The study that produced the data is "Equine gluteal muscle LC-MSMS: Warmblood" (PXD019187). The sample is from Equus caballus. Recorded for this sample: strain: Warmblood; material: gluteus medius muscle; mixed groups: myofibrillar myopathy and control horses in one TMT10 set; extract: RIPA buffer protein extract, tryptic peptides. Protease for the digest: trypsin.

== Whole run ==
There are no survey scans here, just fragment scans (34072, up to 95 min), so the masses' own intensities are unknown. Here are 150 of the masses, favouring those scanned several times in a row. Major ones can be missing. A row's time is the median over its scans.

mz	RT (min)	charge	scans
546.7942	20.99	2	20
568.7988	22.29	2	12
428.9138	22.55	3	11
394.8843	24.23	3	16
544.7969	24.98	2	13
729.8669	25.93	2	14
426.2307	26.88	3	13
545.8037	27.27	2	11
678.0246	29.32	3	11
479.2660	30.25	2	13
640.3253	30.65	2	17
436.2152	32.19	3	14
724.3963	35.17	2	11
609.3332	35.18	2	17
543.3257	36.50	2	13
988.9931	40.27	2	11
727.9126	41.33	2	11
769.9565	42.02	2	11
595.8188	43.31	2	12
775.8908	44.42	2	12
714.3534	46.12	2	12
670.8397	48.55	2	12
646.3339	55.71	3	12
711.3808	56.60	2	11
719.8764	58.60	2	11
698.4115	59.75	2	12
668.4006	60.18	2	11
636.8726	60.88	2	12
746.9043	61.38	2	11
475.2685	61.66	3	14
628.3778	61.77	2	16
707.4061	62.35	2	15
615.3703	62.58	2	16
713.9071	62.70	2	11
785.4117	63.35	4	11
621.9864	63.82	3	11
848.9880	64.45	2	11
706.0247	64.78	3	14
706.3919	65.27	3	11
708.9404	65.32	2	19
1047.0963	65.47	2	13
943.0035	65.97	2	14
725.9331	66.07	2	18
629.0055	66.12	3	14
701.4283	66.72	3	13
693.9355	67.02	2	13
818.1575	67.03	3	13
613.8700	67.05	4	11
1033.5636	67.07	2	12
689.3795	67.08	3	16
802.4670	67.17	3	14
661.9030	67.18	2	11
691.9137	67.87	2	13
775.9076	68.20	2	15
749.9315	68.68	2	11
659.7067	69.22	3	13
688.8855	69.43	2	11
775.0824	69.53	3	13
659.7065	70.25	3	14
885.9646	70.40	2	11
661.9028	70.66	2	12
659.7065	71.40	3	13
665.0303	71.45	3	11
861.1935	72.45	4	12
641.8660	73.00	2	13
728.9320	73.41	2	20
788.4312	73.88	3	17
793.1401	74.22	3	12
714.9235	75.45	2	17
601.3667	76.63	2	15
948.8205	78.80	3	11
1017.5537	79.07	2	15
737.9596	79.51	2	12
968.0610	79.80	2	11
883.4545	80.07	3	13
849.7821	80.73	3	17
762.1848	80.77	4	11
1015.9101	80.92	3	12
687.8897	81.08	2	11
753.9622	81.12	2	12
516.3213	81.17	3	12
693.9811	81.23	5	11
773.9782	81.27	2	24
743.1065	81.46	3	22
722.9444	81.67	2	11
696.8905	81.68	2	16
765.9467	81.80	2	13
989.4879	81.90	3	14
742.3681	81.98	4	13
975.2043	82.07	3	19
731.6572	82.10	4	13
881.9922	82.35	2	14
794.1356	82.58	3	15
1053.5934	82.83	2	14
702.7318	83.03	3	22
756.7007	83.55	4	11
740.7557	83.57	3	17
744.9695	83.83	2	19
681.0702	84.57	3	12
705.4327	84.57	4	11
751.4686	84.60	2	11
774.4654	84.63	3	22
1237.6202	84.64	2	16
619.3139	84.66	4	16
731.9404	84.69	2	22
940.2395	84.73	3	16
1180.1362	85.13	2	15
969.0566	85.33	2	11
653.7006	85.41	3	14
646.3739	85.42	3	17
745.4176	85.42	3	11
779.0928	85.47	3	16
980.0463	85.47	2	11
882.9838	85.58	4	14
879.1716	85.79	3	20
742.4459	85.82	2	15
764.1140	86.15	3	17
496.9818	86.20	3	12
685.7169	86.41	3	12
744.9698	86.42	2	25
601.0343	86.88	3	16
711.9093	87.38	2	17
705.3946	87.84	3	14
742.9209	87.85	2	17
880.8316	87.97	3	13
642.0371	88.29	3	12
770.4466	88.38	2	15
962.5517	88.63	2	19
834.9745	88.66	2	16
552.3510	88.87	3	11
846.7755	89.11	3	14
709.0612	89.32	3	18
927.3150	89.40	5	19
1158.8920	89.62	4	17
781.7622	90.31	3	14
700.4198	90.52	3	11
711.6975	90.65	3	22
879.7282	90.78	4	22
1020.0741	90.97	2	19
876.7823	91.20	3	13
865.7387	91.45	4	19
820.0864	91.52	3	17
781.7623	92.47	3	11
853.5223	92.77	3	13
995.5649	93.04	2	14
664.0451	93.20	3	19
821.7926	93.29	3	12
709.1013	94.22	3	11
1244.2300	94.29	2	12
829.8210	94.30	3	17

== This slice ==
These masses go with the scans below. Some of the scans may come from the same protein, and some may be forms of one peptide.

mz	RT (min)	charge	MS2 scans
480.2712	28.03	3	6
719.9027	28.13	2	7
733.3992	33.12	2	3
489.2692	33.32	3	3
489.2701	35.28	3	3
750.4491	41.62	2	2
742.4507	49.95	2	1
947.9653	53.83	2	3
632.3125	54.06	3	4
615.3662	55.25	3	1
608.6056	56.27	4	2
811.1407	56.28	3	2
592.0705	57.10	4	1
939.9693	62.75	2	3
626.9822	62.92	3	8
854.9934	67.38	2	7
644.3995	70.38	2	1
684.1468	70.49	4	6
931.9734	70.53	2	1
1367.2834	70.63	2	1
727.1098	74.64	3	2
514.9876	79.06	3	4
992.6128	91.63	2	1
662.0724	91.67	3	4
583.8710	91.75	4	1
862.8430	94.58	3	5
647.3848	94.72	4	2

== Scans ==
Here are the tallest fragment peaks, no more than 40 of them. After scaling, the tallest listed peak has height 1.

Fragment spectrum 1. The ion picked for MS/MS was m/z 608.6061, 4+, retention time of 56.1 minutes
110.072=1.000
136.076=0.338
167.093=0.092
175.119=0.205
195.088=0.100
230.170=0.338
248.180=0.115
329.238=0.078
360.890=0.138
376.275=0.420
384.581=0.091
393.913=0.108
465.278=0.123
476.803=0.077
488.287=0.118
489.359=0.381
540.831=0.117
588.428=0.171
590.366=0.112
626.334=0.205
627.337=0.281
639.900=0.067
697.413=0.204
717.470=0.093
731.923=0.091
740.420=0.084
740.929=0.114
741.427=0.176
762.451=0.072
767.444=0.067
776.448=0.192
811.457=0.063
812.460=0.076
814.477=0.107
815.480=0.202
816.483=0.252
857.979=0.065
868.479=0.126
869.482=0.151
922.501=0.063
Assignment: (+229.16)-EVHK(+229.16)QVVDSAYEVIK(+229.16) (prob. 99%)
Protein: L-lactate dehydrogenase (LDHA, A0A9L0S7B8)
Explained peaks: imm. H at 110.07, imm. Y at 136.08, tag ion at 230.17, b5 3+ at 360.89, y1 at 376.28, b6 3+ at 393.91, b8 3+ at 465.28, b4 2+ at 476.80, y2 at 489.36, b5 2+ at 540.83, y3 at 588.43, b6 2+ at 590.37, b7 2+ at 639.90, b8 2+ at 697.41, y4 at 717.47, b9-H2O 2+ at 731.92, y11 2+ at 740.42, b9 2+ at 740.93, b9 2+ M+1 at 741.43, b10-H2O 2+ at 767.44, b10 2+ at 776.45, b11 2+ at 857.98, b12 2+ at 922.50

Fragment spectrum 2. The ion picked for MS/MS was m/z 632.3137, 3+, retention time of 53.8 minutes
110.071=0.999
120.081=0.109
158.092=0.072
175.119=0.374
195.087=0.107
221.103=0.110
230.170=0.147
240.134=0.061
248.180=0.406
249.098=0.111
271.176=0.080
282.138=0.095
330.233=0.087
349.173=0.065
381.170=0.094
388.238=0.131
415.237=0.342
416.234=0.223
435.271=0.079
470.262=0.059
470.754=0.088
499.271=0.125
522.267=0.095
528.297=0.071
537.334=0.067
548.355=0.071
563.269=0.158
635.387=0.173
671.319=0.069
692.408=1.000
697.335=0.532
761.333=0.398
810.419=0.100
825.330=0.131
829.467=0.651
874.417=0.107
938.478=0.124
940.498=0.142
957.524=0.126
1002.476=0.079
Assignment: (+229.16)-GEM(+15.99)M(+15.99)DLQHGSLFLR (prob. 99%)
Protein: L-lactate dehydrogenase (LDHA, A0A9L0S7B8)
Explained peaks: imm. H at 110.07, imm. F at 120.08, y1-NH3 at 158.09, y1 at 175.12, int. HG at 195.09, tag ion at 230.17, y2-NH3 at 271.18, a2 at 388.24, y7 2+ at 415.24, b2 at 416.23, y3 at 435.27, y8-H2O 2+ at 470.26, y8-NH3 2+ at 470.75, b3-CH4SO at 499.27, y4 at 548.36, b3 at 563.27, y5 at 635.39, y6 at 692.41, b5-CH4SO at 761.33, b5 at 825.33, y7 at 829.47, b6-CH4SO at 874.42, y8-NH3 at 940.50, y8 at 957.52, b7-CH4SO at 1002.48

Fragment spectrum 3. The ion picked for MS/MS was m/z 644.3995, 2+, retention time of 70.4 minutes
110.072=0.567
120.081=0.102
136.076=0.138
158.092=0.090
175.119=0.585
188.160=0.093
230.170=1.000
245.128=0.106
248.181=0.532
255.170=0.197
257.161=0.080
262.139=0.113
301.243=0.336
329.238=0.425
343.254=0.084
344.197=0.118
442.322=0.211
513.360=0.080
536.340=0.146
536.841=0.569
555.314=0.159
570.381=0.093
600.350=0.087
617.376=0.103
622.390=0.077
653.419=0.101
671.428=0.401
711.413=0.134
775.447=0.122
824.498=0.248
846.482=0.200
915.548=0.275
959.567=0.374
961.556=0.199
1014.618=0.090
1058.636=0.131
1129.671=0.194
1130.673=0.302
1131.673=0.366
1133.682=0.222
Assignment: (+229.16)-VLAGTPFVVR (prob. 99%)
Protein: Tyrosine kinase 2 (ICAM3, F6SIE2)
Explained peaks: imm. F at 120.08, y1-NH3 at 158.09, y1 at 175.12, tag ion at 230.17, y2-NH3 at 257.16, a1 at 301.24, b1 at 329.24, int. PFV at 344.20, b2 at 442.32, b3 at 513.36, b4 at 570.38, y5-NH3 at 600.35, y5 at 617.38, b5-H2O at 653.42, b5 at 671.43, y7 at 775.45, y8 at 846.48, b7 at 915.55, y9 at 959.57, b8 at 1014.62

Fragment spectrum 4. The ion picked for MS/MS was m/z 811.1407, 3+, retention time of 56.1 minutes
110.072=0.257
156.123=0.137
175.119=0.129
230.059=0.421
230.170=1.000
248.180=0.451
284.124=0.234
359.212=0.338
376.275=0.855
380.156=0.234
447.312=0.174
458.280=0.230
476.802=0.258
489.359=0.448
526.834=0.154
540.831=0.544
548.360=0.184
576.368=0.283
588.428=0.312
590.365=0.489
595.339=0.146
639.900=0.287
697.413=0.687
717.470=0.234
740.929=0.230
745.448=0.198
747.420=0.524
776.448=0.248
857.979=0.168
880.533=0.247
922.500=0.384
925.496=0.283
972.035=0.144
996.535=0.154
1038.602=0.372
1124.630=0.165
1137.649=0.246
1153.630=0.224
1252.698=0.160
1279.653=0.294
The same neutral mass as scan 1, in a different charge state and at about the same time. Recurring here: that scan's b9 2+, b10 2+, b11 2+, b12 2+, y1, y2, y3 and y4.
Assignment: (+229.16)-EVHK(+229.16)QVVDSAYEVIK(+229.16) (prob. 99%)
Protein: L-lactate dehydrogenase (LDHA, A0A9L0S7B8)
Explained peaks: imm. H at 110.07, tag ion at 230.17, b1 at 359.21, y1 at 376.28, b2 at 458.28, b4 2+ at 476.80, y2 at 489.36, b5 2+ at 540.83, y3 at 588.43, b6 2+ at 590.37, b3 at 595.34, b7 2+ at 639.90, b8 2+ at 697.41, y4 at 717.47, b9 2+ at 740.93, b10 2+ at 776.45, b11 2+ at 857.98, y5 at 880.53, b12 2+ at 922.50, b13 2+ at 972.04, y7 at 1038.60, y8 at 1153.63, y9 at 1252.70

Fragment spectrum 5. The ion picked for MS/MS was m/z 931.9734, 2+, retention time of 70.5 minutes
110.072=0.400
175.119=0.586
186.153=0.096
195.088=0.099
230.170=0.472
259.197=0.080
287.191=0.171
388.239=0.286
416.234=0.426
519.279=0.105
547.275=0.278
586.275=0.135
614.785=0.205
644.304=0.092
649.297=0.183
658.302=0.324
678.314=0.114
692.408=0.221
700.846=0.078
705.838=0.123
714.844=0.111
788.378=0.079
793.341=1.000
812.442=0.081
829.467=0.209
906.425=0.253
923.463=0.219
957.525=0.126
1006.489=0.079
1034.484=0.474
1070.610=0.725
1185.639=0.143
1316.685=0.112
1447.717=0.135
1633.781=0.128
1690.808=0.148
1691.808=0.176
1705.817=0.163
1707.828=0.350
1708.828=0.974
Against scan 2, this peptide measures about 31.99 Da lighter. Shared peaks include scan 2's b2, y1, y6, y7 and y8. Shifted by that mass: that scan's b5 to 793.34.
Assignment: (+229.16)-GEMMDLQHGSLFLR (prob. 99%)
Protein: L-lactate dehydrogenase (LDHA, A0A9L0S7B8)
Explained peaks: imm. H at 110.07, y1 at 175.12, int. HG at 195.09, tag ion at 230.17, a1 at 259.20, b1 at 287.19, a2 at 388.24, b2 at 416.23, a3 at 519.28, b3 at 547.28, b8 2+ at 586.28, b9 2+ at 614.79, b10-H2O 2+ at 649.30, b10 2+ at 658.30, b4 at 678.31, y6 at 692.41, b11-H2O 2+ at 705.84, b11 2+ at 714.84, b12 2+ at 788.38, b5 at 793.34, y7-NH3 at 812.44, y7 at 829.47, b6 at 906.43, precursor-NH3 2+ at 923.46, y8 at 957.53, a7 at 1006.49, b7 at 1034.48, y9 at 1070.61, y10 at 1185.64, y11 at 1316.69, y12 at 1447.72

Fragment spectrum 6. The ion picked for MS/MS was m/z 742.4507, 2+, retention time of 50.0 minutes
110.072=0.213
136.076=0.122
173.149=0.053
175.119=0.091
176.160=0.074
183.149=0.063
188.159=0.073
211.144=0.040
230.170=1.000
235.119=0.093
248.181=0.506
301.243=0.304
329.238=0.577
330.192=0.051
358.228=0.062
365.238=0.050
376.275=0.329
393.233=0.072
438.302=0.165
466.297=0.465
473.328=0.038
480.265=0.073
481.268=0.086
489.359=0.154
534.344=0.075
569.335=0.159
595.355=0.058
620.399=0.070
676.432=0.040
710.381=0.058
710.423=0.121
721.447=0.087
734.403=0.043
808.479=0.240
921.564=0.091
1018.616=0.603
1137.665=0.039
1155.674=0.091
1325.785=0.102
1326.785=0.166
Assignment: (+229.16)-VHPISTMIK(+229.16) (prob. 99%)
Protein: L-lactate dehydrogenase (LDHA, A0A9L0S7B8)
Explained peaks: imm. H at 110.07, int. PI-CO at 183.15, int. PI at 211.14, tag ion at 230.17, int. HP at 235.12, a1 at 301.24, b1 at 329.24, y1 at 376.28, a2 at 438.30, b2 at 466.30, y2 at 489.36, y8-H2O 2+ at 569.34, y3 at 620.40, b4 at 676.43, y4 at 721.45, y5 at 808.48, y6 at 921.56, y7 at 1018.62, y8-H2O at 1137.67, y8 at 1155.67

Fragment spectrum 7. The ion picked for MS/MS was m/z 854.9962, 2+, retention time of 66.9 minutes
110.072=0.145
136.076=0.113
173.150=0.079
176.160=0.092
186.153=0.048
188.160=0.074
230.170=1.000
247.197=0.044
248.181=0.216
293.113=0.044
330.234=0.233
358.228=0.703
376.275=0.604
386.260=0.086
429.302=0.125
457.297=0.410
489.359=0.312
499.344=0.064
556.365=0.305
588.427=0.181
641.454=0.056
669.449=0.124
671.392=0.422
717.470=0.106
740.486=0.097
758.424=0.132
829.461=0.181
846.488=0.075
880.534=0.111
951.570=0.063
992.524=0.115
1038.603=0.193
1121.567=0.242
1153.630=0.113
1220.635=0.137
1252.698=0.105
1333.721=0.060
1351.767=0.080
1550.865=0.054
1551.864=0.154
Compared with scan 1, this peptide measures about 722.42 Da lighter. Shared peaks include scan 1's y1, y2, y3 and y4.
Assignment: (+229.16)-QVVDSAYEVIK(+229.16) (prob. 99%)
Protein: L-lactate dehydrogenase (LDHA, A0A9L0S7B8)
Explained peaks: imm. Y at 136.08, tag ion at 230.17, int. YE at 293.11, a1 at 330.23, b1 at 358.23, y1 at 376.28, a2 at 429.30, b2 at 457.30, y2 at 489.36, b3 at 556.37, y3 at 588.43, b4 at 671.39, y4 at 717.47, b5 at 758.42, b6 at 829.46, precursor-NH3 2+ at 846.49, y5 at 880.53, y6 at 951.57, b7 at 992.52, y7 at 1038.60, b8 at 1121.57, y8 at 1153.63, b9 at 1220.64, y9 at 1252.70, b10 at 1333.72, y10 at 1351.77

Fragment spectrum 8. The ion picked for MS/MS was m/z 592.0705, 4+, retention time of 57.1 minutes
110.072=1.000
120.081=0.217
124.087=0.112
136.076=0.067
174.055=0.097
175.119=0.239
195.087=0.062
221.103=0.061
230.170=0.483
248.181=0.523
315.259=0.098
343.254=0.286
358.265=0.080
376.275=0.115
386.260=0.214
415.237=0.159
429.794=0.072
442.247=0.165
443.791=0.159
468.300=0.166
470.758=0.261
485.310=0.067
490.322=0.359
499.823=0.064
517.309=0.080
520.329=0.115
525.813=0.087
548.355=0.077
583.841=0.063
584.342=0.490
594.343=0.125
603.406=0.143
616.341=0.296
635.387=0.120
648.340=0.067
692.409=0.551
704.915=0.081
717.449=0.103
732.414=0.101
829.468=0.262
Relative to scan 2, this peptide measures about 470.33 Da heavier. Recurring here: scan 2's y1, y4, y5, y6, y7 and y7 2+.
Assignment: (+229.16)-LK(+229.16)GEM(+15.99)M(+15.99)DLQHGSLFLR (prob. 99%)
Protein: L-lactate dehydrogenase (LDHA, A0A9L0S7B8)
Explained peaks: imm. H at 110.07, imm. F at 120.08, y1 at 175.12, int. HG at 195.09, tag ion at 230.17, a1 at 315.26, b1 at 343.25, y7 2+ at 415.24, b4 2+ at 443.79, y8-NH3 2+ at 470.76, b5 2+ at 517.31, y4 at 548.36, y5 at 635.39, b7 2+ at 648.34, y6 at 692.41, y7 at 829.47

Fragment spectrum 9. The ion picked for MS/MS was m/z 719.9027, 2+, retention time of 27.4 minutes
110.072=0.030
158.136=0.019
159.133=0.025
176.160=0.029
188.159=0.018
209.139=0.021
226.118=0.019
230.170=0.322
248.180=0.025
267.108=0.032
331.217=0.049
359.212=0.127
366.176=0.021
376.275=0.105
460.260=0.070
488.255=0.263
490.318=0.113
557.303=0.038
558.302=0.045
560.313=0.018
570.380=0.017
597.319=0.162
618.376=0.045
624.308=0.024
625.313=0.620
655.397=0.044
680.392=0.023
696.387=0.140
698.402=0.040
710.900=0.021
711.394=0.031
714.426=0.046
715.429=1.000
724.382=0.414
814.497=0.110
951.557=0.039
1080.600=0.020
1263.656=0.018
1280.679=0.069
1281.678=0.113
Assignment: (+229.16)-EEHVPQNK(+229.16) (prob. 99%)
Protein: L-lactate dehydrogenase (LDHA, A0A9L0S7B8)
Explained peaks: imm. H at 110.07, int. PQ at 226.12, tag ion at 230.17, int. EH at 267.11, a1 at 331.22, b1 at 359.21, int. EHV at 366.18, y1 at 376.28, a2 at 460.26, b2 at 488.26, y2 at 490.32, a3 at 597.32, y3 at 618.38, b3 at 625.31, a4 at 696.39, y4-NH3 at 698.40, precursor-H2O 2+ at 710.90, precursor-NH3 2+ at 711.39, y4 at 715.43, b4 at 724.38, y5 at 814.50, y6 at 951.56, y7 at 1080.60

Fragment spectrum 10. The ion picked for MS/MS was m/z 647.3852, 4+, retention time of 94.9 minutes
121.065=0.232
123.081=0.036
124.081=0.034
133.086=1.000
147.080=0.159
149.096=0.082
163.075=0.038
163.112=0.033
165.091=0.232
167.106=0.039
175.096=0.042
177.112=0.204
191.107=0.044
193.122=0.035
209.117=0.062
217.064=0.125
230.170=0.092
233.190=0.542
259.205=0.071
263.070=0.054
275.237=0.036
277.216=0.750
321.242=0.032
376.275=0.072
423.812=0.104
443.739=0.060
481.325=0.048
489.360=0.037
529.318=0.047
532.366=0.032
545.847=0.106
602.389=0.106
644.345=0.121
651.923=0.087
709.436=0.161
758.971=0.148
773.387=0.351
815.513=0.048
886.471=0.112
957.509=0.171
Assignment: (+229.16)-DLADELALVDVIEDK(+229.16)LK(+229.16) (prob. 99%)
Protein: L-lactate dehydrogenase (LDHA, A0A9L0S7B8)
Explained peaks: tag ion at 230.17, y1 at 376.28, y3 2+ at 423.81, y4 2+ at 481.33, y2 at 489.36, b3 at 529.32, y5 2+ at 545.85, y6 2+ at 602.39, b4 at 644.35, y7 2+ at 651.92, y8 2+ at 709.44, y9 2+ at 758.97, b5 at 773.39, y10 2+ at 815.51, b6 at 886.47, b7 at 957.51

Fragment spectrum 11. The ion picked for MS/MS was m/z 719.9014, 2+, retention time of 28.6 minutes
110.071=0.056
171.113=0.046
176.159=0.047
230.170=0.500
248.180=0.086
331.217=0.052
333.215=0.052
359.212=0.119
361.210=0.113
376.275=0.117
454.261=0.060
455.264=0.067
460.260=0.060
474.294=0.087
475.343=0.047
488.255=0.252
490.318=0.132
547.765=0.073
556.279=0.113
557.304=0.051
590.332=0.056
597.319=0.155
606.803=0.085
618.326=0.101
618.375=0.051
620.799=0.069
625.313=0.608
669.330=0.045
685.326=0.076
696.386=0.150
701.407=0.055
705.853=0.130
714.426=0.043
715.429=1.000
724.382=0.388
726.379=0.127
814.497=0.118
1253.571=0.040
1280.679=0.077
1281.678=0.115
Same precursor as scan 9. The peaks in common include scan 9's b2, b3, b4, y1, y2, y3, y4 and y5.
Assignment: (+229.16)-EEHVPQNK(+229.16) (prob. 99%)
Protein: L-lactate dehydrogenase (LDHA, A0A9L0S7B8)
Explained peaks: imm. H at 110.07, tag ion at 230.17, a1 at 331.22, b1 at 359.21, y1 at 376.28, a2 at 460.26, b2 at 488.26, y2 at 490.32, a3 at 597.32, y3 at 618.38, b3 at 625.31, a4 at 696.39, y4 at 715.43, b4 at 724.38, y5 at 814.50

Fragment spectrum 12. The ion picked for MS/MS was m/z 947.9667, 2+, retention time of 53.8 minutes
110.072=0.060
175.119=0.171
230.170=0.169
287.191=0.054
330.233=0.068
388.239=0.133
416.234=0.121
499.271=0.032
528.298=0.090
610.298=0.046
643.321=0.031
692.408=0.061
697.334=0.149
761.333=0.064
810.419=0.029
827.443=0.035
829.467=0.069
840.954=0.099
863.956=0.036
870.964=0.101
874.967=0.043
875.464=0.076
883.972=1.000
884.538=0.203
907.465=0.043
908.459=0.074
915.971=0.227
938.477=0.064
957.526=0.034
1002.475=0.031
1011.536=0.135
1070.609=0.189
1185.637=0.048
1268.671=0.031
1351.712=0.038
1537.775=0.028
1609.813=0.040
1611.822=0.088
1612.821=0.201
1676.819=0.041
Same neutral mass as scan 2, at another charge and at about the same time. The peaks in common include scan 2's b2, y1, y6, y7 and y8.
Assignment: (+229.16)-GEM(+15.99)M(+15.99)DLQHGSLFLR (prob. 99%)
Protein: L-lactate dehydrogenase (LDHA, A0A9L0S7B8)
Explained peaks: imm. H at 110.07, y1 at 175.12, tag ion at 230.17, b1 at 287.19, a2 at 388.24, b2 at 416.23, b3-CH4SO at 499.27, y6 at 692.41, b5-CH4SO at 761.33, y7 at 829.47, precursor-CH4SO 2+ at 915.97, y8 at 957.53, b7-CH4SO at 1002.48, y9 at 1070.61, y10 at 1185.64, y11-CH4SO at 1268.67

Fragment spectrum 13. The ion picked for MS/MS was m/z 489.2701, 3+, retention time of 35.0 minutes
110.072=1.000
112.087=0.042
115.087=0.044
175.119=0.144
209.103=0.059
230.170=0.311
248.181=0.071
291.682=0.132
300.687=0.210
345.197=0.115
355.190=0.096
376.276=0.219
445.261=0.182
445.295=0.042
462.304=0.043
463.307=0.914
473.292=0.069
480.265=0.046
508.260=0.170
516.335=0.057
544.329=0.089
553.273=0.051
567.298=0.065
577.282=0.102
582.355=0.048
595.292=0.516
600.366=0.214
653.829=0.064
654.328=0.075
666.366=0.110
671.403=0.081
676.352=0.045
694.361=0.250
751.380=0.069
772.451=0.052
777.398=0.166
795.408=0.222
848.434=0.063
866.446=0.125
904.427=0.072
Assignment: (+229.16)-DYSVTAHSK(+229.16) (prob. 99%)
Protein: L-lactate dehydrogenase (LDHA, A0A9L0S7B8)
Explained peaks: imm. H at 110.07, int. AH at 209.10, tag ion at 230.17, y3-H2O 2+ at 291.68, y3 2+ at 300.69, b1 at 345.20, y1 at 376.28, y2-H2O at 445.30, y2 at 463.31, a2 at 480.27, b2 at 508.26, a3 at 567.30, b3-H2O at 577.28, y3-H2O at 582.36, b3 at 595.29, y3 at 600.37, a4 at 666.37, y4 at 671.40, b4-H2O at 676.35, b4 at 694.36, y5 at 772.45, b5-H2O at 777.40, b5 at 795.41, b6-H2O at 848.43, b6 at 866.45

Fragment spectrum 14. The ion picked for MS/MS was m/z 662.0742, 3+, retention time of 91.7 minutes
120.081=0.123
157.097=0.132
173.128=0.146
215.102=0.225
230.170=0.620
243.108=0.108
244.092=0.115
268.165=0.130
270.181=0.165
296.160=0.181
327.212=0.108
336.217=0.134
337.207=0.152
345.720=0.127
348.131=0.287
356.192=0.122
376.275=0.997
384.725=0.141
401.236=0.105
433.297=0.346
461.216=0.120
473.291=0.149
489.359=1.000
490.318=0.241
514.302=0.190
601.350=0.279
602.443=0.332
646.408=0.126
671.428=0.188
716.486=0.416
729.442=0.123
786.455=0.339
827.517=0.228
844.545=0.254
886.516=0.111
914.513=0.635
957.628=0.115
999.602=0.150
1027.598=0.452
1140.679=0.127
Assignment: (+42.01)-ATVK(+229.16)DQLIQNLLK(+229.16) (prob. 99%)
Protein: L-lactate dehydrogenase (LDHA, A0A9L0S7B8)
Explained peaks: b2 at 215.10, tag ion at 230.17, int. QN at 243.11, int. DQ at 244.09, b3-H2O at 296.16, b4-H2O 2+ at 327.21, b4 2+ at 336.22, int. IQN at 356.19, y1 at 376.28, b5-H2O 2+ at 384.73, int. K(+229.16)D at 473.29, y2 at 489.36, b7 2+ at 514.30, int. K(+229.16)DQ at 601.35, y3 at 602.44, b4 at 671.43, y4 at 716.49, b5 at 786.46, y5-NH3 at 827.52, y5 at 844.55, a6 at 886.52, b6 at 914.51, y6 at 957.63, a7 at 999.60, b7 at 1027.60, b8 at 1140.68

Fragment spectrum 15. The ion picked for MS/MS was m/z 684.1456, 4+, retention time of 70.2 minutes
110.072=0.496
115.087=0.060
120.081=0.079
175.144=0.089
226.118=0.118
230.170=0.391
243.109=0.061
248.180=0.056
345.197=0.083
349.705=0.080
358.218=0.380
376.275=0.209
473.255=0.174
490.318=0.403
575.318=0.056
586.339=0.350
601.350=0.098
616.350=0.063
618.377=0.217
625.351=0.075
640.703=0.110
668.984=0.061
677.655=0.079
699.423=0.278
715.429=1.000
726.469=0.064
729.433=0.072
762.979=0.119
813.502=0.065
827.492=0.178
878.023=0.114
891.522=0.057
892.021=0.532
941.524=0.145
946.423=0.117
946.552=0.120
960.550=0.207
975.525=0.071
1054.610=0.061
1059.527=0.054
Relative to scan 9, the neutral mass is about 1294.76 Da heavier. Recurring here: scan 9's y1, y2, y3 and y4.
Assignment: (+229.16)-DQLIQNLLK(+229.16)EEHVPQNK(+229.16) (prob. 99%)
Protein: L-lactate dehydrogenase (LDHA, A0A9L0S7B8)
Explained peaks: imm. H at 110.07, int. PQ at 226.12, tag ion at 230.17, int. QN at 243.11, b1 at 345.20, y4-NH3 2+ at 349.71, y4 2+ at 358.22, y1 at 376.28, b2 at 473.26, y2 at 490.32, b3 at 586.34, y3-NH3 at 601.35, int. K(+229.16)EE at 616.35, y3 at 618.38, b12 3+ at 640.70, b4 at 699.42, y4 at 715.43, int. LK(+229.16)EE at 729.43, b9 2+ at 762.98, b11 2+ at 892.02, b6 at 941.52, b12 2+ at 960.55, b7 at 1054.61

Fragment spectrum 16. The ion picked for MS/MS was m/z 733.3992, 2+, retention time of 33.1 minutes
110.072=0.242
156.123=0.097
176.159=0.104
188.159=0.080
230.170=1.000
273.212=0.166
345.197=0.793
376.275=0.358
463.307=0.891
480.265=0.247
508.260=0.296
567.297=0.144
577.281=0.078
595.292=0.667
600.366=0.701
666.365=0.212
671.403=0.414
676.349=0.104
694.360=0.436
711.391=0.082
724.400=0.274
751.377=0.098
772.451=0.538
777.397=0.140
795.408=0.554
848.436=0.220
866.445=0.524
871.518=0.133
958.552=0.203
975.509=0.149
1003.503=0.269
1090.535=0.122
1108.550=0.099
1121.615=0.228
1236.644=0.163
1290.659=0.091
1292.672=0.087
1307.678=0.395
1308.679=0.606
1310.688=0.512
Same neutral mass as scan 13, in a different charge state, but 2 min earlier. Recurring here: scan 13's b4, b5, b6, y1, y2, y3, y4 and y5.
Assignment: (+229.16)-DYSVTAHSK(+229.16) (prob. 99%)
Protein: L-lactate dehydrogenase (LDHA, A0A9L0S7B8)
Explained peaks: imm. H at 110.07, tag ion at 230.17, b1 at 345.20, y1 at 376.28, y2 at 463.31, a2 at 480.27, b2 at 508.26, a3 at 567.30, b3-H2O at 577.28, b3 at 595.29, y3 at 600.37, a4 at 666.37, y4 at 671.40, b4-H2O at 676.35, b4 at 694.36, precursor-H2O 2+ at 724.40, y5 at 772.45, b5-H2O at 777.40, b5 at 795.41, b6-H2O at 848.44, b6 at 866.45, y6 at 871.52, y7 at 958.55, a7 at 975.51, b7 at 1003.50, b8 at 1090.54, y8 at 1121.62

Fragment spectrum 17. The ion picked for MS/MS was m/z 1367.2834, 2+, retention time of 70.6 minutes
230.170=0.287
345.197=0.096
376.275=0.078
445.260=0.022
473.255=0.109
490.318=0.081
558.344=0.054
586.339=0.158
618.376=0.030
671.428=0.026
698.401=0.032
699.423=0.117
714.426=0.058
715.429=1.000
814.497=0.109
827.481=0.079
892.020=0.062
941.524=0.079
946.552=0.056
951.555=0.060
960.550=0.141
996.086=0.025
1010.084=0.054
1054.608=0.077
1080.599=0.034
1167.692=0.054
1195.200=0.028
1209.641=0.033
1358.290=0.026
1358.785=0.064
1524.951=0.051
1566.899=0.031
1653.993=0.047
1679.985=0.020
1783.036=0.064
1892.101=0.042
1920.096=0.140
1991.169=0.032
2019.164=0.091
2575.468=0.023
Same neutral mass as scan 15, in a different charge state and at about the same time. Shared peaks include that scan's b6, b7, b11 2+, b12 2+, y1, y2, y3 and y4.
Assignment: (+229.16)-DQLIQNLLK(+229.16)EEHVPQNK(+229.16) (prob. 99%)
Protein: L-lactate dehydrogenase (LDHA, A0A9L0S7B8)
Explained peaks: tag ion at 230.17, b1 at 345.20, y1 at 376.28, a2 at 445.26, b2 at 473.26, y2 at 490.32, a3 at 558.34, b3 at 586.34, y3 at 618.38, a4 at 671.43, y4-NH3 at 698.40, b4 at 699.42, y4 at 715.43, y5 at 814.50, b5 at 827.48, b11 2+ at 892.02, b6 at 941.52, y6 at 951.56, b12 2+ at 960.55, b13 2+ at 1010.08, b7 at 1054.61, y7 at 1080.60, b8 at 1167.69, y16 2+ at 1195.20, y8 at 1209.64, precursor-H2O 2+ at 1358.29, precursor-NH3 2+ at 1358.79, b9 at 1524.95, y9 at 1566.90, b10 at 1653.99, y10 at 1679.99, b11 at 1783.04, a12 at 1892.10, b12 at 1920.10, a13 at 1991.17, b13 at 2019.16

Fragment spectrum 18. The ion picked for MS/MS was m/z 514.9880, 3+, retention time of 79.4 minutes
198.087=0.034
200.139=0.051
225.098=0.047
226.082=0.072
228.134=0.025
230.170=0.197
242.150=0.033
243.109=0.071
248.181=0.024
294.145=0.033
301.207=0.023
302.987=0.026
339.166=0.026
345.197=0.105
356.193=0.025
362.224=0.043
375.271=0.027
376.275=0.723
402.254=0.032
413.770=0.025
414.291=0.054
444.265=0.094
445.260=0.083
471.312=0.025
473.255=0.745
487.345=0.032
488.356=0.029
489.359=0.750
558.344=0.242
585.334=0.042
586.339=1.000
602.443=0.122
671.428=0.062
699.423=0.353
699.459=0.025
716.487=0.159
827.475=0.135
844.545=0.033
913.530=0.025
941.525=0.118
Against scan 17, this peptide measures about 1190.61 Da lighter. The peaks in common include scan 17's b1, b2, b3, b4, b5, b6 and y1.
Assignment: (+229.16)-DQLIQNLLK(+229.16) (prob. 99%)
Protein: L-lactate dehydrogenase (LDHA, A0A9L0S7B8)
Explained peaks: int. NL-CO at 200.14, int. NL at 228.13, tag ion at 230.17, int. QL at 242.15, int. QN at 243.11, b1 at 345.20, int. IQN at 356.19, y1 at 376.28, a2 at 445.26, b2 at 473.26, y2 at 489.36, a3 at 558.34, b3 at 586.34, y3 at 602.44, a4 at 671.43, b4 at 699.42, y4-NH3 at 699.46, y4 at 716.49, b5 at 827.48, y5 at 844.55, a6 at 913.53, b6 at 941.53

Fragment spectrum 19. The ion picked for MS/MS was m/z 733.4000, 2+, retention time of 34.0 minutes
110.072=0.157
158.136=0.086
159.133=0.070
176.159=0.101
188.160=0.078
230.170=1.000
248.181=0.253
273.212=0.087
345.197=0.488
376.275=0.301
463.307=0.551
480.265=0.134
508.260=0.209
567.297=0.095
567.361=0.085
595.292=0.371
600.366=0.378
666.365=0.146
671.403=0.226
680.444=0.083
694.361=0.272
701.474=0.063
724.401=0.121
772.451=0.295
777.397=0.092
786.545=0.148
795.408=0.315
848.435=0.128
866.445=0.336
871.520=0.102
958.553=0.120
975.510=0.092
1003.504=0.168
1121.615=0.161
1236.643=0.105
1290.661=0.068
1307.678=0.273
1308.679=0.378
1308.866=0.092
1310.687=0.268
The same precursor as scan 16. Recurring here: scan 16's y1, y2, y3, y4, y5, y6, y7 and y8.
Assignment: (+229.16)-DYSVTAHSK(+229.16) (prob. 99%)
Protein: L-lactate dehydrogenase (LDHA, A0A9L0S7B8)
Explained peaks: imm. H at 110.07, tag ion at 230.17, b1 at 345.20, y1 at 376.28, y2 at 463.31, a2 at 480.27, b2 at 508.26, a3 at 567.30, b3 at 595.29, y3 at 600.37, a4 at 666.37, y4 at 671.40, b4 at 694.36, precursor-H2O 2+ at 724.40, y5 at 772.45, b5-H2O at 777.40, b5 at 795.41, b6-H2O at 848.44, b6 at 866.45, y6 at 871.52, y7 at 958.55, a7 at 975.51, b7 at 1003.50, y8 at 1121.62

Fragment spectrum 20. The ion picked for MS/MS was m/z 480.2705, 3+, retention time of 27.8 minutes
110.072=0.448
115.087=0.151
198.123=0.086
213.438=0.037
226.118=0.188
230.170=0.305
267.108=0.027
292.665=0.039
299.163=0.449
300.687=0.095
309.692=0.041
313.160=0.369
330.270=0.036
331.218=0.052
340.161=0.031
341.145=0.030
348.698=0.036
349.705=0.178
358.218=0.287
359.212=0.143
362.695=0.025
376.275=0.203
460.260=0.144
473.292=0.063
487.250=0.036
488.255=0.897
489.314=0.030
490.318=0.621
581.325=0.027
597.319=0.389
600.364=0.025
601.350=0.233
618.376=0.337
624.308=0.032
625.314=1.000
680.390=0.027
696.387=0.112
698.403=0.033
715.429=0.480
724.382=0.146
Same neutral mass as scan 9, in a different charge state and at about the same time. Shared peaks include scan 9's b1, b2, b3, b4, y1, y2, y3 and y4.
Assignment: (+229.16)-EEHVPQNK(+229.16) (prob. 99%)
Protein: L-lactate dehydrogenase (LDHA, A0A9L0S7B8)
Explained peaks: imm. H at 110.07, int. PQ-CO at 198.12, int. PQ at 226.12, tag ion at 230.17, int. EH at 267.11, y3 2+ at 309.69, b3 2+ at 313.16, a1 at 331.22, int. PQN at 340.16, y4-NH3 2+ at 349.71, y4 2+ at 358.22, b1 at 359.21, b4 2+ at 362.70, y1 at 376.28, a2 at 460.26, y2-NH3 at 473.29, b2 at 488.26, y2 at 490.32, a3 at 597.32, y3-H2O at 600.36, y3-NH3 at 601.35, y3 at 618.38, b3 at 625.31, a4 at 696.39, y4-NH3 at 698.40, y4 at 715.43, b4 at 724.38

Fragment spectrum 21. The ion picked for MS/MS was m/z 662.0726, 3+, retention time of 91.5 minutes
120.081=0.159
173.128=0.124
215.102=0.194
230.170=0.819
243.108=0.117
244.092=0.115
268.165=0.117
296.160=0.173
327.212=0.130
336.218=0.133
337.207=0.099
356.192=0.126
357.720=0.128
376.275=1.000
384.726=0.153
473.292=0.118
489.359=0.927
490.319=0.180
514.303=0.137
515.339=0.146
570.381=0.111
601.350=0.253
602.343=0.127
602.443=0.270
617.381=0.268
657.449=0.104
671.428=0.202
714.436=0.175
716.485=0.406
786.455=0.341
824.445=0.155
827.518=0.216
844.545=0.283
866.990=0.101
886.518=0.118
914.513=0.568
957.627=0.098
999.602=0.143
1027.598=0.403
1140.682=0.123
The same precursor as scan 14 and at about the same time. Recurring here: that scan's b7 2+, b8, y1, y2, y3, y4, y5 and y6.
Assignment: (+42.01)-ATVK(+229.16)DQLIQNLLK(+229.16) (prob. 99%)
Protein: L-lactate dehydrogenase (LDHA, A0A9L0S7B8)
Explained peaks: b2 at 215.10, tag ion at 230.17, int. QN at 243.11, int. DQ at 244.09, b3-H2O at 296.16, b4-H2O 2+ at 327.21, b4 2+ at 336.22, int. IQN at 356.19, y1 at 376.28, b5-H2O 2+ at 384.73, int. K(+229.16)D at 473.29, y2 at 489.36, b7 2+ at 514.30, int. K(+229.16)DQ at 601.35, y3 at 602.44, b4 at 671.43, int. K(+229.16)DQL at 714.44, y4 at 716.49, b5 at 786.46, y5-NH3 at 827.52, y5 at 844.55, a6 at 886.52, b6 at 914.51, y6 at 957.63, a7 at 999.60, b7 at 1027.60, b8 at 1140.68

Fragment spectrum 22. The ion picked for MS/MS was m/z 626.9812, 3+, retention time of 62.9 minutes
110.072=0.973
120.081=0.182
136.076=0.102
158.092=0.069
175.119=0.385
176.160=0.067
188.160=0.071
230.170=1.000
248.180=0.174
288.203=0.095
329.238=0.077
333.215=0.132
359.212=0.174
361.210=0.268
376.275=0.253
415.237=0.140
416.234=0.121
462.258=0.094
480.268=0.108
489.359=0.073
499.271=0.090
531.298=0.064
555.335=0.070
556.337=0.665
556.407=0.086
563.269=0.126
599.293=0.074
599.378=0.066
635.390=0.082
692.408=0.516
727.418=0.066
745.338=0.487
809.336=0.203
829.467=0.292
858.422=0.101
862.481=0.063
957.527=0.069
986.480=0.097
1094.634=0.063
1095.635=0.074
Relative to scan 12, the neutral mass is about 16.00 Da lighter. Recurring here: that scan's b2, y1, y6, y7 and y8.
Assignment: (+229.16)-GEM(+15.99)MDLQHGSLFLR (prob. 98%)
Protein: L-lactate dehydrogenase (LDHA, A0A9L0S7B8)
Explained peaks: imm. H at 110.07, imm. F at 120.08, y1-NH3 at 158.09, y1 at 175.12, tag ion at 230.17, y2 at 288.20, y7 2+ at 415.24, b2 at 416.23, b3-CH4SO at 499.27, b3 at 563.27, y5 at 635.39, y6 at 692.41, b5-CH4SO at 745.34, b5 at 809.34, y7 at 829.47, b6-CH4SO at 858.42, y8 at 957.53, b7-CH4SO at 986.48

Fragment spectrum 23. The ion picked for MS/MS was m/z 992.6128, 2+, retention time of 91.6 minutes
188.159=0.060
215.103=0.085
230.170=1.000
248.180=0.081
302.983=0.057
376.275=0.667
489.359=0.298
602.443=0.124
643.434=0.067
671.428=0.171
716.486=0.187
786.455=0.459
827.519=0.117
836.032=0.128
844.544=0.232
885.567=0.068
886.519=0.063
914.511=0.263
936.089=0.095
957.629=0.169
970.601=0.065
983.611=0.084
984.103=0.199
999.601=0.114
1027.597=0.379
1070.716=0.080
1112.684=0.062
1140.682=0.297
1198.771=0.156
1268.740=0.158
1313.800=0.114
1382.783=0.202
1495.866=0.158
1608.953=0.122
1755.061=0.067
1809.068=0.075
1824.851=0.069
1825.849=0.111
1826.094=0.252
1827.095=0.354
Same neutral mass as scan 14, in a different charge state and at about the same time. The peaks in common include scan 14's b7, b8, y1, y2, y3, y4, y5 and y6.
Assignment: (+42.01)-ATVK(+229.16)DQLIQNLLK(+229.16) (prob. 99%)
Protein: L-lactate dehydrogenase (LDHA, A0A9L0S7B8)
Explained peaks: b2 at 215.10, tag ion at 230.17, y1 at 376.28, y2 at 489.36, y3 at 602.44, a4 at 643.43, b4 at 671.43, y4 at 716.49, b5 at 786.46, y5-NH3 at 827.52, y10 2+ at 836.03, y5 at 844.54, y11 2+ at 885.57, a6 at 886.52, b6 at 914.51, y12 2+ at 936.09, y6 at 957.63, precursor-H2O 2+ at 983.61, precursor-NH3 2+ at 984.10, a7 at 999.60, b7 at 1027.60, y7 at 1070.72, a8 at 1112.68, b8 at 1140.68, y8 at 1198.77, b9 at 1268.74, y9 at 1313.80, b10 at 1382.78, b11 at 1495.87, b12 at 1608.95

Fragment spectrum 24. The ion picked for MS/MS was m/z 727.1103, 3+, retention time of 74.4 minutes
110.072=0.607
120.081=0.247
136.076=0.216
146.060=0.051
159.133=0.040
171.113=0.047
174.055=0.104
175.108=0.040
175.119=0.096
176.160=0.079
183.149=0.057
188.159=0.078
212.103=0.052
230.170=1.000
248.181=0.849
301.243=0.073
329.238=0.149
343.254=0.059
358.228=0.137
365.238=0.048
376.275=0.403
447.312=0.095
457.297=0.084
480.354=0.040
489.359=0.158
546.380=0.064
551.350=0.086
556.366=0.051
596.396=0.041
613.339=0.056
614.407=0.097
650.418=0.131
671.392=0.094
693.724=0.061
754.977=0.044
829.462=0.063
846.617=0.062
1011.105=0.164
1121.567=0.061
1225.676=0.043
Relative to scan 7, this peptide measures about 470.33 Da heavier. Shared peaks include that scan's b1, b2, b3, b4, b6, b8, y1 and y2.
Assignment: (+229.16)-QVVDSAYEVIK(+229.16)LK(+229.16) (prob. 99%)
Protein: L-lactate dehydrogenase (LDHA, A0A9L0S7B8)
Explained peaks: imm. Y at 136.08, tag ion at 230.17, b1 at 358.23, y1 at 376.28, b2 at 457.30, y4 2+ at 480.35, y2 at 489.36, b3 at 556.37, b4 at 671.39, y9 2+ at 754.98, b6 at 829.46, y3 at 846.62, b8 at 1121.57

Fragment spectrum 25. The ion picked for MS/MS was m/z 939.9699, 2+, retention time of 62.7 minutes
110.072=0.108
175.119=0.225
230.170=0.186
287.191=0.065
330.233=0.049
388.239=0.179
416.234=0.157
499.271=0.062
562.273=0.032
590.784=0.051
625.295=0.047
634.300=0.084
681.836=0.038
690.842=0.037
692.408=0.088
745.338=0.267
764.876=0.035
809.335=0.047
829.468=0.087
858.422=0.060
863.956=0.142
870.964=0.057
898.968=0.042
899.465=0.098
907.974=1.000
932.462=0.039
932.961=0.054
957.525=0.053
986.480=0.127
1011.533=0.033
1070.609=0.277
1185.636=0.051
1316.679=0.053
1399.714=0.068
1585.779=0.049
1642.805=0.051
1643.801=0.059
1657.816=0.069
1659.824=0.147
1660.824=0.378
The same neutral mass as scan 22, in a different charge state and at about the same time. Recurring here: that scan's b2, b5, y1, y6, y7 and y8.
Assignment: (+229.16)-GEM(+15.99)MDLQHGSLFLR (prob. 90%); or (+229.16)-GEMM(+15.99)DLQHGSLFLR (prob. 5%)
Protein: L-lactate dehydrogenase (LDHA, A0A9L0S7B8)
Explained peaks for the leading candidate: imm. H at 110.07, y1 at 175.12, tag ion at 230.17, b1 at 287.19, a2 at 388.24, b2 at 416.23, b3-CH4SO at 499.27, y6 at 692.41, b5-CH4SO at 745.34, b5 at 809.34, y7 at 829.47, b6-CH4SO at 858.42, precursor-CH4SO 2+ at 907.97, y8 at 957.53, b7-CH4SO at 986.48, y9 at 1070.61, y10 at 1185.64, y11 at 1316.68, y12-CH4SO at 1399.71

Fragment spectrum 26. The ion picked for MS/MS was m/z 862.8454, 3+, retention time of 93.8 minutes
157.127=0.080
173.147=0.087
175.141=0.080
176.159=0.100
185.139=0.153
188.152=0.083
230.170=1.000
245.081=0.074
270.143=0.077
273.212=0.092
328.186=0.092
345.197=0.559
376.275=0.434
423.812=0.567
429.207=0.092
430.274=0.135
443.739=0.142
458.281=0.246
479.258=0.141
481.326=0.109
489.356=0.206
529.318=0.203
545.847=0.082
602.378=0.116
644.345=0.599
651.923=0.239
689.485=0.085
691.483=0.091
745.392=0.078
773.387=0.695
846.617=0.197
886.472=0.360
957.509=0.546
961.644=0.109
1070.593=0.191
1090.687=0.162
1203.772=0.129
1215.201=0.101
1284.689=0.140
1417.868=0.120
The same neutral mass as scan 10, in a different charge state. Shared peaks include scan 10's b6, b7, y1, y2, y3 2+, y4 2+, y5 2+ and y7 2+.
Assignment: (+229.16)-DLADELALVDVIEDK(+229.16)LK(+229.16) (prob. 99%)
Protein: L-lactate dehydrogenase (LDHA, A0A9L0S7B8)
Explained peaks: tag ion at 230.17, int. LVD at 328.19, b1 at 345.20, y1 at 376.28, y3 2+ at 423.81, b2 at 458.28, y4 2+ at 481.33, y2 at 489.36, b3 at 529.32, y5 2+ at 545.85, b4 at 644.35, y7 2+ at 651.92, a5 at 745.39, b5 at 773.39, y3 at 846.62, b6 at 886.47, b7 at 957.51, y4 at 961.64, b8 at 1070.59, y5 at 1090.69, y6 at 1203.77, b10 at 1284.69, y8 at 1417.87

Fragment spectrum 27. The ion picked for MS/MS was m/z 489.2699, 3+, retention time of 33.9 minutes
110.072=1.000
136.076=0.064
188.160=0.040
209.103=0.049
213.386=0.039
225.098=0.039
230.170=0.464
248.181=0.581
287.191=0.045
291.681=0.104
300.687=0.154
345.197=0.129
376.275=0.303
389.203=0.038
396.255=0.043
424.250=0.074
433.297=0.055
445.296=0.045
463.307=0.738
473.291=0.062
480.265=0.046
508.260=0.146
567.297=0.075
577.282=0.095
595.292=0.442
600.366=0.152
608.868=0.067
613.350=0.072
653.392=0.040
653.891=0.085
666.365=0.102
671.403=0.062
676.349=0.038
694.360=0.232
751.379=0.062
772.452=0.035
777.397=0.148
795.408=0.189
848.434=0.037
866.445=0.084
Same precursor as scan 13. Shared peaks include that scan's b5, b6, y1, y2, y3, y3 2+, y4 and y5.
Assignment: (+229.16)-DYSVTAHSK(+229.16) (prob. 99%)
Protein: L-lactate dehydrogenase (LDHA, A0A9L0S7B8)
Explained peaks: imm. H at 110.07, imm. Y at 136.08, int. AH at 209.10, int. HS at 225.10, tag ion at 230.17, y3-H2O 2+ at 291.68, y3 2+ at 300.69, b1 at 345.20, y1 at 376.28, y2-H2O at 445.30, y2 at 463.31, a2 at 480.27, b2 at 508.26, a3 at 567.30, b3-H2O at 577.28, b3 at 595.29, y3 at 600.37, y4-H2O at 653.39, a4 at 666.37, y4 at 671.40, b4-H2O at 676.35, b4 at 694.36, y5 at 772.45, b5-H2O at 777.40, b5 at 795.41, b6-H2O at 848.43, b6 at 866.45

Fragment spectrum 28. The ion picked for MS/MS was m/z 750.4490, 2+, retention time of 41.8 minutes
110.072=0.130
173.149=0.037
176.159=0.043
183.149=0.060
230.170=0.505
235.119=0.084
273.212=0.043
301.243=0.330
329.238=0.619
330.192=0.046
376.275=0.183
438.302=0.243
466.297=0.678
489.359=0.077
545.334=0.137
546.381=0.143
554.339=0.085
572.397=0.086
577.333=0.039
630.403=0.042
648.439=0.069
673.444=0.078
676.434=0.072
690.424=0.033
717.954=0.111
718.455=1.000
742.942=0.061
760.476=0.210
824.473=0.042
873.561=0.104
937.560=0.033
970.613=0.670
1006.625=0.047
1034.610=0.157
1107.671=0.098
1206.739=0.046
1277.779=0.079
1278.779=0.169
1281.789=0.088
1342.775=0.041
Against scan 6, the neutral mass is about 16.00 Da heavier. Shared peaks include scan 6's b1, b2, b4, y1 and y2. Moved by the same mass: that scan's y5 to 824.47, y6 to 937.56, y7 to 1034.61.
Assignment: (+229.16)-VHPISTM(+15.99)IK(+229.16) (prob. 99%)
Protein: L-lactate dehydrogenase (LDHA, A0A9L0S7B8)
Explained peaks: imm. H at 110.07, tag ion at 230.17, int. HP at 235.12, a1 at 301.24, b1 at 329.24, y1 at 376.28, a2 at 438.30, b2 at 466.30, y2 at 489.36, b3-H2O at 545.33, y3-CH4SO at 572.40, y8-H2O 2+ at 577.33, a4 at 648.44, y4-CH4SO at 673.44, b4 at 676.43, precursor-CH4SO 2+ at 718.46, y5-CH4SO at 760.48, y5 at 824.47, y6-CH4SO at 873.56, y6 at 937.56, y7-CH4SO at 970.61, y7 at 1034.61, y8-CH4SO at 1107.67

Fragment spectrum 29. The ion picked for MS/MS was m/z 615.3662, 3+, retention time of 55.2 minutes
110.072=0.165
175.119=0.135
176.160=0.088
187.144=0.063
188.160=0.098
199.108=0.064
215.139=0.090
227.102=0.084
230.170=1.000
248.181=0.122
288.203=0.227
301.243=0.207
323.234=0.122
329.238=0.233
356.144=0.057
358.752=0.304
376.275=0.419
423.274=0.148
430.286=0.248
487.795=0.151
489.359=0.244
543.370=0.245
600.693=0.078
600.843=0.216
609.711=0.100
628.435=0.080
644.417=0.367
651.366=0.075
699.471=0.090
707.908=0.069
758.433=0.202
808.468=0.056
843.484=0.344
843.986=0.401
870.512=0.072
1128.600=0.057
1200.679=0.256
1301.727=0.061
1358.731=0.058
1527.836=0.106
Assignment: (+229.16)-VTLTPEEEARLK(+229.16) (prob. 99%)
Protein: L-lactate dehydrogenase (LDHA, A0A9L0S7B8)
Explained peaks: int. TL-CO at 187.14, int. TP at 199.11, int. TL at 215.14, int. PE at 227.10, tag ion at 230.17, a1 at 301.24, y3 2+ at 323.23, b1 at 329.24, int. PEE at 356.14, y4 2+ at 358.75, y1 at 376.28, y5 2+ at 423.27, b2 at 430.29, y6 2+ at 487.80, y2 at 489.36, b3 at 543.37, y8 2+ at 600.84, y3-NH3 at 628.44, b4 at 644.42, y9 2+ at 651.37, y4-NH3 at 699.47, y10 2+ at 707.91, y11 2+ at 758.43, b6 at 870.51, b8 at 1128.60, y8 at 1200.68, y9 at 1301.73

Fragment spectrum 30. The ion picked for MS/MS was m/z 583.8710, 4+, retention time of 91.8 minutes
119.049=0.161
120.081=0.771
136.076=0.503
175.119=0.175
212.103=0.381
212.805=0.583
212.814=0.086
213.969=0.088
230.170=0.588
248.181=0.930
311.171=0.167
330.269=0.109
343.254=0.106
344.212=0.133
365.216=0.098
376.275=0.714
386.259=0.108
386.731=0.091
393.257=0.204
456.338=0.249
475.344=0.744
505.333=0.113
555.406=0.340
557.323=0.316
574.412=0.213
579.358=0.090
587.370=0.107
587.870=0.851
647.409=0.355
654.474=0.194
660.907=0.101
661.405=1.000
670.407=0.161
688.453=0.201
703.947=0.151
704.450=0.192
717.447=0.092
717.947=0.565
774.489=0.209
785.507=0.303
Assignment: (+229.16)-NVNIFK(+229.16)FIIPNVVK(+229.16) (prob. 99%)
Protein: L-lactate dehydrogenase (LDHA, A0A9L0S7B8)
Explained peaks: imm. F at 120.08, int. PN at 212.10, tag ion at 230.17, int. PNV at 311.17, b1 at 344.21, y1 at 376.28, y5 2+ at 393.26, y2 at 475.34, int. FK(+229.16) at 505.33, b3 at 557.32, y3 at 574.41, b6-NH3 2+ at 579.36, b6 2+ at 587.87, b7 2+ at 661.41, b4 at 670.41, y4 at 688.45, b8 2+ at 717.95, b9 2+ at 774.49, y5 at 785.51

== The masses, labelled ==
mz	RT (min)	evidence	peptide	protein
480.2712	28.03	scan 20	(+229.16)-EEHVPQNK(+229.16)	LDHA
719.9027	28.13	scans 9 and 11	(+229.16)-EEHVPQNK(+229.16)	LDHA
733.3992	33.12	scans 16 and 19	(+229.16)-DYSVTAHSK(+229.16)	LDHA
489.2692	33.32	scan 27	(+229.16)-DYSVTAHSK(+229.16)	LDHA
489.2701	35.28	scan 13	(+229.16)-DYSVTAHSK(+229.16)	LDHA
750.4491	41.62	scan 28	(+229.16)-VHPISTM(+15.99)IK(+229.16)	LDHA
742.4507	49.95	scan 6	(+229.16)-VHPISTMIK(+229.16)	LDHA
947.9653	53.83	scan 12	(+229.16)-GEM(+15.99)M(+15.99)DLQHGSLFLR	LDHA
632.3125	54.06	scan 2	(+229.16)-GEM(+15.99)M(+15.99)DLQHGSLFLR	LDHA
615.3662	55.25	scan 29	(+229.16)-VTLTPEEEARLK(+229.16)	LDHA
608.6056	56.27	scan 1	(+229.16)-EVHK(+229.16)QVVDSAYEVIK(+229.16)	LDHA
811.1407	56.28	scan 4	(+229.16)-EVHK(+229.16)QVVDSAYEVIK(+229.16)	LDHA
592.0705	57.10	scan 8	(+229.16)-LK(+229.16)GEM(+15.99)M(+15.99)DLQHGSLFLR	LDHA
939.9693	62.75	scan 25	(+229.16)-GEM(+15.99)MDLQHGSLFLR (site uncertain)	LDHA
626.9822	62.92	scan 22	(+229.16)-GEM(+15.99)MDLQHGSLFLR	LDHA
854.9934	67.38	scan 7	(+229.16)-QVVDSAYEVIK(+229.16)	LDHA
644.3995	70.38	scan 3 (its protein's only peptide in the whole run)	(+229.16)-VLAGTPFVVR	ICAM3 (rests on one peptide)
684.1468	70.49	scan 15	(+229.16)-DQLIQNLLK(+229.16)EEHVPQNK(+229.16)	LDHA
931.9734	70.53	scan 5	(+229.16)-GEMMDLQHGSLFLR	LDHA
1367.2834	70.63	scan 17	(+229.16)-DQLIQNLLK(+229.16)EEHVPQNK(+229.16)	LDHA
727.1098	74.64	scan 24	(+229.16)-QVVDSAYEVIK(+229.16)LK(+229.16)	LDHA
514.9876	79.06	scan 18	(+229.16)-DQLIQNLLK(+229.16)	LDHA
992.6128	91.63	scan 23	(+42.01)-ATVK(+229.16)DQLIQNLLK(+229.16)	LDHA
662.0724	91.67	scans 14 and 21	(+42.01)-ATVK(+229.16)DQLIQNLLK(+229.16)	LDHA
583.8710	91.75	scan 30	(+229.16)-NVNIFK(+229.16)FIIPNVVK(+229.16)	LDHA
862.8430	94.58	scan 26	(+229.16)-DLADELALVDVIEDK(+229.16)LK(+229.16)	LDHA
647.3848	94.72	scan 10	(+229.16)-DLADELALVDVIEDK(+229.16)LK(+229.16)	LDHA

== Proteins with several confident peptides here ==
- Scans 1, 2, 4, 5, 6, 7, 8, 9, 10, 11, 12, 13, 14, 15, 16, 17, 18, 19, 20, 21, 22, 23, 24, 25, 26, 27, 28, 29 and 30: 14 peptides of L-lactate dehydrogenase (LDHA, A0A9L0S7B8). These scans cover residues 96-116, 137-167, 176-184, 207-220, 323-339, 364-372 and 400-411 of its 426 residues.